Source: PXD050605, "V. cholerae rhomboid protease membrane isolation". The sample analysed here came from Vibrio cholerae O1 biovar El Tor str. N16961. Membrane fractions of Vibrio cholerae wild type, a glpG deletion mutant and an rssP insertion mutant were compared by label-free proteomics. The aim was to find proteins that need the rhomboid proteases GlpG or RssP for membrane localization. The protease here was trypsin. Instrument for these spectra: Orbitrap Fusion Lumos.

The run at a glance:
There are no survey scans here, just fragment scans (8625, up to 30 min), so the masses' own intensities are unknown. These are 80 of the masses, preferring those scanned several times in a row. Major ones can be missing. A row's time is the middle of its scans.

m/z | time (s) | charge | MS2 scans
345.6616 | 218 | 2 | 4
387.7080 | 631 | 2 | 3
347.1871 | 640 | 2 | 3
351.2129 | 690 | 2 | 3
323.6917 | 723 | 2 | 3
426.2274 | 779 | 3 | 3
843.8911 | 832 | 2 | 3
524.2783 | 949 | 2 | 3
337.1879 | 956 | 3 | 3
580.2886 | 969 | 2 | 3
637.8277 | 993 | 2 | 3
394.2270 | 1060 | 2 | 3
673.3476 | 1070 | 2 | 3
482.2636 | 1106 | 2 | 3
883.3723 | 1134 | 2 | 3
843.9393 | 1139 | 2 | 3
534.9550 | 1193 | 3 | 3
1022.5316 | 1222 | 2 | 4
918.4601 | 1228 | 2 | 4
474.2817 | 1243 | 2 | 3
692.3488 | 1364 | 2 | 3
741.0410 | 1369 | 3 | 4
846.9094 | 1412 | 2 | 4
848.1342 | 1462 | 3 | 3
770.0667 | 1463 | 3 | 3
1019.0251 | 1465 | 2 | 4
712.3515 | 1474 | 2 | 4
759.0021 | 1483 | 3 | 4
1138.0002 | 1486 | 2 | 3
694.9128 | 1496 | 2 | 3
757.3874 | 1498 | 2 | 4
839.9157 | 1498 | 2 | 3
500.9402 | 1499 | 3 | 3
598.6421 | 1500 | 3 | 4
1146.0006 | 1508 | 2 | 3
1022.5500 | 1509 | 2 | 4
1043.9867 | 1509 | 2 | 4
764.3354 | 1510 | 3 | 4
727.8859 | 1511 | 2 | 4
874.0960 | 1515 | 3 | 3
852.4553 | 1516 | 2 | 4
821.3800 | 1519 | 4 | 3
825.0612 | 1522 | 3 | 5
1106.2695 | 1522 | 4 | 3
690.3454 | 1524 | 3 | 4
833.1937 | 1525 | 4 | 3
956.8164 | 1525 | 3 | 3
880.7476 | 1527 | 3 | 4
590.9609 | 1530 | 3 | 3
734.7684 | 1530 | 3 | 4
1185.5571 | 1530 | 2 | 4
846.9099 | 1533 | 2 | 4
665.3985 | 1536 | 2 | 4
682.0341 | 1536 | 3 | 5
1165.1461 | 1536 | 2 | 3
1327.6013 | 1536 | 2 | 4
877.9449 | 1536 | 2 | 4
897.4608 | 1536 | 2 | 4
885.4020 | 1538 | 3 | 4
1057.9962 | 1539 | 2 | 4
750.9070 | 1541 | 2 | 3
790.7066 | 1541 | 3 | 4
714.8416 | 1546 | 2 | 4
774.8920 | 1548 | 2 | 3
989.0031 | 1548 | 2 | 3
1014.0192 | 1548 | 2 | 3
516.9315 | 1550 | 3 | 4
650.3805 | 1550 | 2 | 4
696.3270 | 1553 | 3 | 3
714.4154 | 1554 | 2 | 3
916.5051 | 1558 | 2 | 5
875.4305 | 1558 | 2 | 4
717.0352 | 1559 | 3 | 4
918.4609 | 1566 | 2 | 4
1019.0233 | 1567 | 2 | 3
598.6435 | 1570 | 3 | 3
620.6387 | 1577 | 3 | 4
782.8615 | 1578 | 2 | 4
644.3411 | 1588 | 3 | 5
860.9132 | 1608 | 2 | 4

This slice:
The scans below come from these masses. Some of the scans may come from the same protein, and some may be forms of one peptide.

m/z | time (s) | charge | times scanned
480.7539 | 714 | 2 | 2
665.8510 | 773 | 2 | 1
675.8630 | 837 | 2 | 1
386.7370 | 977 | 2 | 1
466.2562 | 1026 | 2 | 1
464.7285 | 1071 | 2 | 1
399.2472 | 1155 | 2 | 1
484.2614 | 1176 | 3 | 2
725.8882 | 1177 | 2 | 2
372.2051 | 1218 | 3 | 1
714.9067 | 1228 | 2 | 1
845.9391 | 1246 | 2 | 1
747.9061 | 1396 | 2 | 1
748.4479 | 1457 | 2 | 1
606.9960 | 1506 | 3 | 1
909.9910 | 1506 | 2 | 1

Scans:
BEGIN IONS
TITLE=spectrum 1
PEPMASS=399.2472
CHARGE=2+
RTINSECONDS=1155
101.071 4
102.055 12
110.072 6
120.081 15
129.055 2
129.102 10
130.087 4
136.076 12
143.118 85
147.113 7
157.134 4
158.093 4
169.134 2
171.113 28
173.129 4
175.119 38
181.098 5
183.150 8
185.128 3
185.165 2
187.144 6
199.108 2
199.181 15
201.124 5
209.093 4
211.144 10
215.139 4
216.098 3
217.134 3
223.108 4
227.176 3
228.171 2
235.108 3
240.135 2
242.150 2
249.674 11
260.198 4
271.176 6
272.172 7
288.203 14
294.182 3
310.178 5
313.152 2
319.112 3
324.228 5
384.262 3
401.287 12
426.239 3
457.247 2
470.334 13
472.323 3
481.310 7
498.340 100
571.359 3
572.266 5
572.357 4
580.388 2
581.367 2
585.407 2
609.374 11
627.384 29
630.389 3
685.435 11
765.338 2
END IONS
Fragment assignments:
Imm-E 102.055
a2 143.118
y1-NH3 158.093
b2 171.113
y1 175.119
internal PL-CO 183.150
internal LL-CO 199.181
internal PL 211.144
internal LL 227.176
y4^2 249.674
y2-NH3 271.176
y2 288.203
internal PLL 324.228
y3-NH3 384.262
y3 401.287
y4-NH3 481.310
y4 498.340
y5-H2O 609.374
y5 627.384
Possible peptides:
#1 GLEPLLR - probable, 85%
#2 GLEPLIR - unlikely, 10%
From: YicC family protein (VC_0209, Q9KVD7)

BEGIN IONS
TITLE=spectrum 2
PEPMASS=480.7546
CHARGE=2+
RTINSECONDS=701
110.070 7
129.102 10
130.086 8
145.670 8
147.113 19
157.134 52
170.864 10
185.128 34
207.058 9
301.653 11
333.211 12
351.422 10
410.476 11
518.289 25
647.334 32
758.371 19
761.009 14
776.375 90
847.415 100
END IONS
Fragment assignments:
y1-H2O 129.102
y1-NH3 130.086
y1 147.113
a2 157.134
b2 185.128
y3 333.211
y5 518.289
y6 647.334
y7-H2O 758.371
y7 776.375
y8 847.415
Possible peptides:
#1 IAEEGQSVK - confident, 99%
From: PTS system glucose-specific EIIA component (VC_0964, Q9KTD8)

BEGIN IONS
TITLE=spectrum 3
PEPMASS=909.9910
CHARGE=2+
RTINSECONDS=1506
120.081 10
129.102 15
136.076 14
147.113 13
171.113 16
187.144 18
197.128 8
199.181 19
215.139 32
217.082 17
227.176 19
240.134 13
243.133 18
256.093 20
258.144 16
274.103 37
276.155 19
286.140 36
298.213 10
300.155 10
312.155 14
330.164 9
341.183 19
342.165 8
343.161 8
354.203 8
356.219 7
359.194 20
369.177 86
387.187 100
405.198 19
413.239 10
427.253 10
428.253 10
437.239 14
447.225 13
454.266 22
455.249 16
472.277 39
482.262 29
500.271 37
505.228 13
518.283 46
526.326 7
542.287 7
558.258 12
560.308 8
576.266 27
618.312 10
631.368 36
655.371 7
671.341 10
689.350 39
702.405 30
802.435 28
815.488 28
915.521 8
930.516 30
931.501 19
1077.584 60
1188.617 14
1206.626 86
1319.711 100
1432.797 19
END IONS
Fragment assignments:
Imm-F 120.081
y1-H2O 129.102
y1 147.113
b2 171.113
internal TI-CO 187.144
internal TI-H2O 197.128
internal II-CO 199.181
internal TI 215.139
internal DT 217.082
internal II 227.176
internal IE 243.133
internal GDT-H2O 256.093
a3 258.144
internal GDT 274.103
y2 276.155
b3 286.140
internal LAL 298.213
internal DLA 300.155
internal DTI-H2O 312.155
internal DTI 330.164
internal IIE 356.219
a4 359.194
b4-H2O 369.177
b4 387.187
y3 405.198
internal DLAL 413.239
internal ALLE 427.253
internal FDLA 447.225
a5 472.277
b5-H2O 482.262
b5 500.271
internal IEFD 505.228
y4 518.283
y5 631.368
y6 702.405
y7 815.488
y8 930.516
y9 1077.584
b11 1188.617
y10 1206.626
y11 1319.711
y12 1432.797
Possible peptides:
#1 IGDTIIEFDLALLEEK - confident, 99%
From: PTS system glucose-specific EIIA component (VC_0964, Q9KTD8)

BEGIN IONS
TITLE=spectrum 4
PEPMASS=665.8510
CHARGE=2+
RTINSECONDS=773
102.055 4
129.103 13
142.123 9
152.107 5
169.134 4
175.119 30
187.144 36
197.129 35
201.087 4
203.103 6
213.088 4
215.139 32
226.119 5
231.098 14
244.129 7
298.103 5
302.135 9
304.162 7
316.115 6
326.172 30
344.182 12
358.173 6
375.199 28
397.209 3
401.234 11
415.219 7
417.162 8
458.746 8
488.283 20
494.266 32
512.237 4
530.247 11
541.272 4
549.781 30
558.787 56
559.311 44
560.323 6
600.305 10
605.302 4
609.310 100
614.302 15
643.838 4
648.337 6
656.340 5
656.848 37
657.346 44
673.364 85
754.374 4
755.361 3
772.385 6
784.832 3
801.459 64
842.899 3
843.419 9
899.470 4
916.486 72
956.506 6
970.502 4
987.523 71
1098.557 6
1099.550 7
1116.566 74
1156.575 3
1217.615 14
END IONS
Fragment assignments:
Imm-E 102.055
y1 175.119
internal SDV 302.135
y2 304.162
b4-H2O 397.209
b4 415.219
y7^2 458.746
y10-H2O^2 600.305
y10^2 609.310
y5-H2O 656.340
prec-H2O^2 656.848
b6 657.346
b10 1156.575
Possible peptides:
#1 LSDVIEQELER - likely, 75%
From: Pyruvate dehydrogenase complex repressor (VC_2415, Q9KPF3), if the peptide is right

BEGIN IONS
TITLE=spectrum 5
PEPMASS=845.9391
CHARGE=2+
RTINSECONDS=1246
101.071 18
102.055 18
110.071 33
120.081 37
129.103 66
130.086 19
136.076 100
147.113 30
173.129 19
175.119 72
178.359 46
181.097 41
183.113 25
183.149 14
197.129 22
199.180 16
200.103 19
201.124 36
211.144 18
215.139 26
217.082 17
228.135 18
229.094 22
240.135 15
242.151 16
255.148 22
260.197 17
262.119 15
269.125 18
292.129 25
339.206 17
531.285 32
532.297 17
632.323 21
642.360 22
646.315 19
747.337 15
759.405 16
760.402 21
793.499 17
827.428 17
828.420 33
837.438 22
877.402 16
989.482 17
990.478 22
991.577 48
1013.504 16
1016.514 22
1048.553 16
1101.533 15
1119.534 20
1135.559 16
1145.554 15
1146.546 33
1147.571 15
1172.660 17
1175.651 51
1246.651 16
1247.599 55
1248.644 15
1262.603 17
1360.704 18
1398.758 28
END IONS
Fragment assignments: none made
Possible peptides: unknown

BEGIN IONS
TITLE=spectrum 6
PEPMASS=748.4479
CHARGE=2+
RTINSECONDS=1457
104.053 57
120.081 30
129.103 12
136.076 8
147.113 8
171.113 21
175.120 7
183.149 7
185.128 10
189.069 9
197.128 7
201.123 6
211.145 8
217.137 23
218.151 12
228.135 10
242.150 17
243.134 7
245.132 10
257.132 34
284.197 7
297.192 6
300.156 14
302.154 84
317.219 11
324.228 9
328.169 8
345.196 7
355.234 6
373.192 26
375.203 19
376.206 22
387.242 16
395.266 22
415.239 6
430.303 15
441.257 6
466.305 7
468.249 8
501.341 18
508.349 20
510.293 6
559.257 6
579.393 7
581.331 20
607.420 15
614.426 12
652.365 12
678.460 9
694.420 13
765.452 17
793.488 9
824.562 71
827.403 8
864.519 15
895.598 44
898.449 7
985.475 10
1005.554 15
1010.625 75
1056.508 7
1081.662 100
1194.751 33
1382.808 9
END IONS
Fragment assignments:
Imm-M 104.053
y1-H2O 129.103
y1 147.113
b2 171.113
internal PI-CO 183.149
internal LA 185.128
internal GM 189.069
y2-NH3 201.123
internal PI 211.145
internal ML-CO 217.137
y2 218.151
internal ML 245.132
internal ALV 284.197
internal LAD 300.156
b3 302.154
y3 317.219
internal PII 324.228
internal ALVA 355.234
internal GMLA 373.192
a4 387.242
internal APII 395.266
b4 415.239
y4 430.303
y5 501.341
internal PIIAL 508.349
internal PIIALV 607.420
y6 614.426
y8 824.562
y9 895.598
y10 1010.625
y11 1081.662
y12 1194.751
y14 1382.808
Possible peptides:
#1 IGMLADAPIIALVAK - confident, 99%
From: hydroxymethylpyrimidine kinase (VC_1296, Q9KSG0)
Probable second peptide in the scan: FGFSASAFGGVEYR (2+), giving y1 175.120, y7 827.403, y8 898.449, y9 985.475, y10 1056.508

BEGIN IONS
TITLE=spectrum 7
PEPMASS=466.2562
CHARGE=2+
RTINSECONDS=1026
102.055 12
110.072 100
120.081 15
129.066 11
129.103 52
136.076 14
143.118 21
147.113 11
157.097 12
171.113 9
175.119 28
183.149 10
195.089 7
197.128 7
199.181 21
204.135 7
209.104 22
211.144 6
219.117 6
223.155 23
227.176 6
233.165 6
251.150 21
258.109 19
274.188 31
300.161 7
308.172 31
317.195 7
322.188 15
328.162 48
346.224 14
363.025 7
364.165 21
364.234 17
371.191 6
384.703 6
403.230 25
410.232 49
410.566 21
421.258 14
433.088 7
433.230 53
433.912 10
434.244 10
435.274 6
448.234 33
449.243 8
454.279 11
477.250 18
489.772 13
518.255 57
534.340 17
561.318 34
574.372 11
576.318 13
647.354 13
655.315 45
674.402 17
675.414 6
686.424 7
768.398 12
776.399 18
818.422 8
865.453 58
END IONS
Fragment assignments:
Imm-E 102.055
b2 129.066
y1 175.119
b3 258.109
y3 317.195
b4 371.191
y4 448.234
y5 561.318
y6 674.402
Possible peptides:
#1 AGELIMAAR - probable, 90%
From: Transcription termination/antitermination protein NusA (nusA, Q9KU81)
Probable second peptide in the scan: VAHIIPLHDEVR (3+), giving b2 171.113, y2 274.188, b3 308.172, y3 403.230, b4 421.258, y4 518.255, b5 534.340, y5 655.315, y6 768.398, y7 865.453

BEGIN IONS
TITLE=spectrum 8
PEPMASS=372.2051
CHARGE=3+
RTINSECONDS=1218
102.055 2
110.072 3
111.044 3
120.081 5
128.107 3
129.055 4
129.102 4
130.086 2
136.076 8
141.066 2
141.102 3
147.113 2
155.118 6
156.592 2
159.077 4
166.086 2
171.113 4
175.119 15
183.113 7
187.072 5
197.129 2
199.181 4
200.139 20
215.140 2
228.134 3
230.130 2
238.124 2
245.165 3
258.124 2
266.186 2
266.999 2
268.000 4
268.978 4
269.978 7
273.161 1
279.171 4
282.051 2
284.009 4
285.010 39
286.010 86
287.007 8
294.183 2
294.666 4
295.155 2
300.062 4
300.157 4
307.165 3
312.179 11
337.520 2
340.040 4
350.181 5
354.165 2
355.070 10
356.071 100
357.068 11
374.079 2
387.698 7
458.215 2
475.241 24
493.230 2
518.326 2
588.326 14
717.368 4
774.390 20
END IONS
Fragment assignments:
Imm-E 102.055
Imm-H 110.072
Imm-Y 136.076
y2^2 156.592
y1 175.119
a2 200.139
b2 228.134
y3^2 238.124
y4^2 294.666
y2-NH3 295.155
internal IGE 300.157
y2 312.179
y5-H2O^2 350.181
y6^2 387.698
y3-NH3 458.215
y3 475.241
y4 588.326
y5 717.368
y6 774.390
Possible peptides:
#1 NLIGEIYHR - confident, 99%
From: Nucleoside diphosphate kinase (ndk, Q9KTX4)

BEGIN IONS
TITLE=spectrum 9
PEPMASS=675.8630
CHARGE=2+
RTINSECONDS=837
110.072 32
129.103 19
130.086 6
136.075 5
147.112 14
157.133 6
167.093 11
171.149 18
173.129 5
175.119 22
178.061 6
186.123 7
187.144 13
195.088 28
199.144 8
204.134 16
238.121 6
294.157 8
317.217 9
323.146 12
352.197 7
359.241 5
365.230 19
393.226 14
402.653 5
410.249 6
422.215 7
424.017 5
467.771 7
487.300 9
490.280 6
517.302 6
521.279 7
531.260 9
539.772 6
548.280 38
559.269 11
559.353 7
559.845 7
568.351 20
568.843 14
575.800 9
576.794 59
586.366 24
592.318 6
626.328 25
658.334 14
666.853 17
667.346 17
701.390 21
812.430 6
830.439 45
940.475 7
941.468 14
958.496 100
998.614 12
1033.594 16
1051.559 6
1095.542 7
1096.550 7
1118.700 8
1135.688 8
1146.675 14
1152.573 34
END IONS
Fragment assignments:
Imm-H 110.072
internal GH-CO 167.093
a2 171.149
y1 175.119
internal GH 195.088
b2 199.144
internal VGH 294.157
internal GHQ 323.146
y3 359.241
a4 365.230
b4 393.226
internal VGHQ 422.215
y4 487.300
b5 521.279
y9-NH3^2 539.772
y9^2 548.280
y10^2 576.794
y5 586.366
y11^2 626.328
prec-H2O^2 666.853
prec-NH3^2 667.346
y6 701.390
y7-H2O 812.430
y7 830.439
y8-H2O 940.475
y8-NH3 941.468
y8 958.496
y9 1095.542
y9 isotope 1096.550
y10 1152.573
Possible peptides:
#1 VVGHQEDVQALR - confident, 99%
From: 4-hydroxyphenylpyruvate dioxygenase (VC_1344, H9L4S8)

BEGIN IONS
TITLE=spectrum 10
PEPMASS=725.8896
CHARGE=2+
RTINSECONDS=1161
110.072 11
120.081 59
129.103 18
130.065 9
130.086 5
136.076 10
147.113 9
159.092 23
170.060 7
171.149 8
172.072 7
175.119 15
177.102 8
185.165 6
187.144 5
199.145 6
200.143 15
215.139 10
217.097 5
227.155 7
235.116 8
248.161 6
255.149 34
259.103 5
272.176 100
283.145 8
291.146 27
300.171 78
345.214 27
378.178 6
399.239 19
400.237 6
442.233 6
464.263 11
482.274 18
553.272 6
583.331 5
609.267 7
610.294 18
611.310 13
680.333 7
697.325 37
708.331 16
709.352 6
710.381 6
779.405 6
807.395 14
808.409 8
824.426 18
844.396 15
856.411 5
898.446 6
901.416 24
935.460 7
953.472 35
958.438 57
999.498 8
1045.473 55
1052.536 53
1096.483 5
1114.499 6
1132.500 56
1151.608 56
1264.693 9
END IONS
Fragment assignments:
Imm-H 110.072
y1-H2O 129.103
y1-NH3 130.086
y1 147.113
Imm-W 159.092
internal VV-CO 171.149
internal VV 199.145
y2 248.161
a2 272.176
b2 300.171
y3 345.214
b3 399.239
internal VVEN 442.233
y4-H2O 464.263
y4 482.274
y5 611.310
y6 710.381
y7-NH3 807.395
y7 824.426
y8-H2O 935.460
y8 953.472
y9 1052.536
y10 1151.608
y11 1264.693
Possible peptides:
#1 WLVVENVEHPTK - confident, 99%
From: Transcription termination/antitermination protein NusA (nusA, Q9KU81)

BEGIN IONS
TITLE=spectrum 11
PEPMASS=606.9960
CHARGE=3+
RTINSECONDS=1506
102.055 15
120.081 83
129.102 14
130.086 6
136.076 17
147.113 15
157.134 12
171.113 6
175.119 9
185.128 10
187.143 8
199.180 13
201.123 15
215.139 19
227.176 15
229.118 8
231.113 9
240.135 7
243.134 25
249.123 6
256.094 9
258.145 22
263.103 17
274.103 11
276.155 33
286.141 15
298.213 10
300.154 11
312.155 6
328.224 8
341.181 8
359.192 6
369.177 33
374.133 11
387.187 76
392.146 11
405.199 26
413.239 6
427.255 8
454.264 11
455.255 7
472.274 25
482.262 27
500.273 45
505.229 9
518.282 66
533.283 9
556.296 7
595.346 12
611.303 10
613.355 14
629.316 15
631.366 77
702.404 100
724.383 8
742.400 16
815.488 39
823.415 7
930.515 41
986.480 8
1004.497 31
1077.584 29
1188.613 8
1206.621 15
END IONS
Same neutral mass as scan 3, in a different charge state and at about the same time. Shared peaks include that scan's y3, y4, y5, y6, y7, y8, y9 and y10.
Fragment assignments:
Imm-E 102.055
Imm-F 120.081
y1-H2O 129.102
y1-NH3 130.086
y1 147.113
internal LA-CO 157.134
b2 171.113
internal LA 185.128
internal TI-CO 187.143
internal II-CO 199.180
internal DL-CO 201.123
internal TI 215.139
internal II 227.176
internal DL 229.118
internal IE 243.134
internal GDT-H2O 256.094
a3 258.145
internal FD 263.103
internal GDT 274.103
y2 276.155
b3 286.141
internal LAL 298.213
internal DLA 300.154
internal TII 328.224
a4 359.192
b4-H2O 369.177
internal EFD-H2O 374.133
b4 387.187
internal EFD 392.146
y3 405.199
internal DLAL 413.239
internal ALLE 427.255
a5 472.274
b5-H2O 482.262
b5 500.273
internal IEFD 505.229
y4 518.282
b6-H2O 595.346
b6 613.355
y5 631.366
y6 702.404
b7-H2O 724.383
b7 742.400
y7 815.488
y8 930.515
b9-H2O 986.480
b9 1004.497
y9 1077.584
b11 1188.613
y10 1206.621
Possible peptides:
#1 IGDTIIEFDLALLEEK - confident, 99%
From: PTS system glucose-specific EIIA component (VC_0964, Q9KTD8)

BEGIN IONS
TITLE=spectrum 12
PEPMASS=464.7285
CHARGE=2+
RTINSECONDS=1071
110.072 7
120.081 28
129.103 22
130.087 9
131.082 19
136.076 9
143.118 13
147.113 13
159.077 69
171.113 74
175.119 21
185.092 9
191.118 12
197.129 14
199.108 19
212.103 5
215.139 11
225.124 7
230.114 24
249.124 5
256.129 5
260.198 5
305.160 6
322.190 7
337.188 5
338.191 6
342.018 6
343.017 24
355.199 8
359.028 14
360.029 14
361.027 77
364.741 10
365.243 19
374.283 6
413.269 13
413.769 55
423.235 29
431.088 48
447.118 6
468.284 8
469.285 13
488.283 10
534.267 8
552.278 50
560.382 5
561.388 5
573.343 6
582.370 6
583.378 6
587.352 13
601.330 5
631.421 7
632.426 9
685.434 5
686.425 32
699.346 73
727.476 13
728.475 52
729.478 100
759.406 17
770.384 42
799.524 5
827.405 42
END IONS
Fragment assignments:
Imm-F 120.081
a2 131.082
b2 159.077
y1 175.119
b3-H2O 212.103
b3 230.114
y2-NH3 305.160
y2 322.190
y3 423.235
y4-H2O 534.267
y4 552.278
y5 699.346
y6 770.384
y7 827.405
Possible peptides:
#1 TGAFETFR - confident, 99%
From: Transcription termination/antitermination protein NusA (nusA, Q9KU81)

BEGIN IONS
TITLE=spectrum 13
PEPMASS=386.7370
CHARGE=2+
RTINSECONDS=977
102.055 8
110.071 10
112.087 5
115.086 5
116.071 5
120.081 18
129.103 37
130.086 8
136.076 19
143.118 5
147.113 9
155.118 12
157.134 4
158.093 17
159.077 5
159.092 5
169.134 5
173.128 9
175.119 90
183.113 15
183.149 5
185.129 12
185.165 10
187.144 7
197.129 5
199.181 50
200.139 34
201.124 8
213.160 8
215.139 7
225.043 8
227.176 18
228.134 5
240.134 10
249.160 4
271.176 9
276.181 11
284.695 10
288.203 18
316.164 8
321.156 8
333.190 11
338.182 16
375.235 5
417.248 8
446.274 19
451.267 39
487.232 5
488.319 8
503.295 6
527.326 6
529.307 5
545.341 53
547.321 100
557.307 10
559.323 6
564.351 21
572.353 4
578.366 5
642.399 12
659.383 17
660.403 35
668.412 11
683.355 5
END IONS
Fragment assignments:
Imm-R-NH3 112.087
y1-NH3 158.093
y1 175.119
a2 185.165
b2 213.160
y3-NH3 316.164
y3 333.190
y4 446.274
y6 659.383
Possible peptides:
#1 IVNLASR - likely, 75%
#2 NLGTVLR - unlikely, 5%

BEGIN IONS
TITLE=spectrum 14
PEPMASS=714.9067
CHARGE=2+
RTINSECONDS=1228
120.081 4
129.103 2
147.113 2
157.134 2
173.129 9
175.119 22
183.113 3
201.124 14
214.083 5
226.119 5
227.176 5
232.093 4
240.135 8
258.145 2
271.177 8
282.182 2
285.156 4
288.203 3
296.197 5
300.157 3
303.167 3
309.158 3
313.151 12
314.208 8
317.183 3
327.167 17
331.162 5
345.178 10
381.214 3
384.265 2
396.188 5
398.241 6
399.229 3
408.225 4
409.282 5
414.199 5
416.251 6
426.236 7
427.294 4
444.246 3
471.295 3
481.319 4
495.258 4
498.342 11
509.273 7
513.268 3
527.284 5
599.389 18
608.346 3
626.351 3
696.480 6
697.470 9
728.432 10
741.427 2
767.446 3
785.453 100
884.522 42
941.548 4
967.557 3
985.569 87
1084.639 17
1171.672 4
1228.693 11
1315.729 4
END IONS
Fragment assignments:
a2 173.129
y1 175.119
b2-H2O 183.113
b2 201.124
internal SGS-H2O 214.083
internal IL 227.176
internal SGS 232.093
b3-H2O 240.135
b3 258.145
y2-NH3 271.177
y2 288.203
a4 317.183
b4-H2O 327.167
internal SGSV 331.162
b4 345.178
y3-NH3 384.265
a5 416.251
b5-H2O 426.236
b5 444.246
y4-NH3 481.319
y4 498.342
b6-H2O 527.284
y5 599.389
b7-H2O 626.351
y6 728.432
y7-H2O 767.446
y7 785.453
y8 884.522
y9-H2O 967.557
y9 985.569
y10 1084.639
y11 1171.672
y12 1228.693
y13 1315.729
Possible peptides:
#1 LSGSVTVGETPILR - confident, 99%
From: PTS system glucose-specific EIIA component (VC_0964, Q9KTD8)

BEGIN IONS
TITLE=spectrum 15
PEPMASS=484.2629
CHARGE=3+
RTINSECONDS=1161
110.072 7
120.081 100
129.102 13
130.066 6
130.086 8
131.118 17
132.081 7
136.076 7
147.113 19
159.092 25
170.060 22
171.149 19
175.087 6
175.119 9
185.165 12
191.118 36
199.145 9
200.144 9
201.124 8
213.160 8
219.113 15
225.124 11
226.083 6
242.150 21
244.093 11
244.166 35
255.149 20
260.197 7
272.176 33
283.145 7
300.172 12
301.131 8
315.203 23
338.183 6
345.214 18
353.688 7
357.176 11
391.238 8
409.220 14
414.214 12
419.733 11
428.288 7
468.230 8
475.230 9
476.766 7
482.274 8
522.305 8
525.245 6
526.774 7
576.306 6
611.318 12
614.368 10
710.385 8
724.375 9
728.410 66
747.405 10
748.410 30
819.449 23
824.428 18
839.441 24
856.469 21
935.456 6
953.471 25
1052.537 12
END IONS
Same neutral mass as scan 10, in a different charge state and at about the same time. The peaks in common include that scan's y1, y3, y4, y5, y6, y7, y8 and y9.
Fragment assignments:
Imm-H 110.072
y1-H2O 129.102
y1-NH3 130.086
y1 147.113
Imm-W 159.092
a2 272.176
b2 300.172
y3 345.214
y8-H2O^2 468.230
y4 482.274
y9^2 526.774
y10^2 576.306
y5 611.318
y6 710.385
b6-NH3 724.375
y7 824.428
y8-H2O 935.456
y8 953.471
y9 1052.537
Possible peptides:
#1 WLVVENVEHPTK - confident, 98%
From: Transcription termination/antitermination protein NusA (nusA, Q9KU81)

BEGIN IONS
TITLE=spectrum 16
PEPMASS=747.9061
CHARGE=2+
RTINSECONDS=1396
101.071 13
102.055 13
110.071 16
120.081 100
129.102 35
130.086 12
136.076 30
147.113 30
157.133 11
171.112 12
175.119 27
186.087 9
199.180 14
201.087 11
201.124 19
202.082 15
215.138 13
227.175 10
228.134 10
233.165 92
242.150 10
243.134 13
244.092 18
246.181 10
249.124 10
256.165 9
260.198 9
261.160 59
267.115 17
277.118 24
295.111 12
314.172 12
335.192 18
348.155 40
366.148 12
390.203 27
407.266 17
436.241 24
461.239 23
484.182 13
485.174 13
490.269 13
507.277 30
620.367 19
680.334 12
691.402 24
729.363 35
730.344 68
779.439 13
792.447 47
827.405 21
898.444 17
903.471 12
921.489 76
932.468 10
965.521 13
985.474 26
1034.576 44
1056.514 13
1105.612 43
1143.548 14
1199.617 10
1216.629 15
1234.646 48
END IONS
Fragment assignments:
Imm-E 102.055
Imm-F 120.081
y1-H2O 129.102
y1-NH3 130.086
y1 147.113
internal EA 201.087
internal LE-CO 215.138
a2 233.165
internal LE 243.134
internal FE-CO 249.124
internal ALA 256.165
b2 261.160
internal FE 277.118
internal EAL 314.172
y3 335.192
internal FEA 348.155
b3 390.203
y4 436.241
b4 461.239
y5 507.277
y6 620.367
y7 691.402
y8 792.447
y9-H2O 903.471
y9 921.489
y10 1034.576
y11 1105.612
y12 1234.646
Possible peptides:
#1 IFEALETALATSTK - confident, 99%
From: Transcription termination/antitermination protein NusA (nusA, Q9KU81)

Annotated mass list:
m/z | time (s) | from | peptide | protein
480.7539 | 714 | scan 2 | IAEEGQSVK | PTS system glucose-specific EIIA component (Q9KTD8)
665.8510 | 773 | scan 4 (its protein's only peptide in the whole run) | LSDVIEQELER (uncertain) | Pyruvate dehydrogenase complex repressor (Q9KPF3), if the peptide is right (rests on one peptide)
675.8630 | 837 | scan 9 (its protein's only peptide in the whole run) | VVGHQEDVQALR | 4-hydroxyphenylpyruvate dioxygenase (H9L4S8) (rests on one peptide)
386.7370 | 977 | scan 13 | IVNLASR (uncertain) | -
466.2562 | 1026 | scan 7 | AGELIMAAR | nusA
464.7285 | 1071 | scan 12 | TGAFETFR | nusA
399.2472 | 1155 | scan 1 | GLEPLLR | YicC family protein (Q9KVD7)
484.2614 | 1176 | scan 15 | WLVVENVEHPTK | nusA
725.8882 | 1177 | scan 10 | WLVVENVEHPTK | nusA
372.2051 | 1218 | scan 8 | NLIGEIYHR | ndk
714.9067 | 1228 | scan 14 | LSGSVTVGETPILR | PTS system glucose-specific EIIA component (Q9KTD8)
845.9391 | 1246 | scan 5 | not assigned | -
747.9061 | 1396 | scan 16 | IFEALETALATSTK | nusA
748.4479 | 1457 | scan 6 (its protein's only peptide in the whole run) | IGMLADAPIIALVAK | hydroxymethylpyrimidine kinase (Q9KSG0) (rests on one peptide)
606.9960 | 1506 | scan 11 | IGDTIIEFDLALLEEK | PTS system glucose-specific EIIA component (Q9KTD8)
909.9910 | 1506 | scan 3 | IGDTIIEFDLALLEEK | PTS system glucose-specific EIIA component (Q9KTD8)

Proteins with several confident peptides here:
- Scans 2, 3, 11 and 14: 3 peptides of PTS system glucose-specific EIIA component (VC_0964, Q9KTD8). These scans cover residues 107-131 and 153-166 of its 169 residues.
- Scans 7, 10, 12, 15 and 16: 4 peptides of Transcription termination/antitermination protein NusA (nusA, Q9KU81). These scans cover residues 23-36, 53-60, 62-73 and 478-486 of its 495 residues.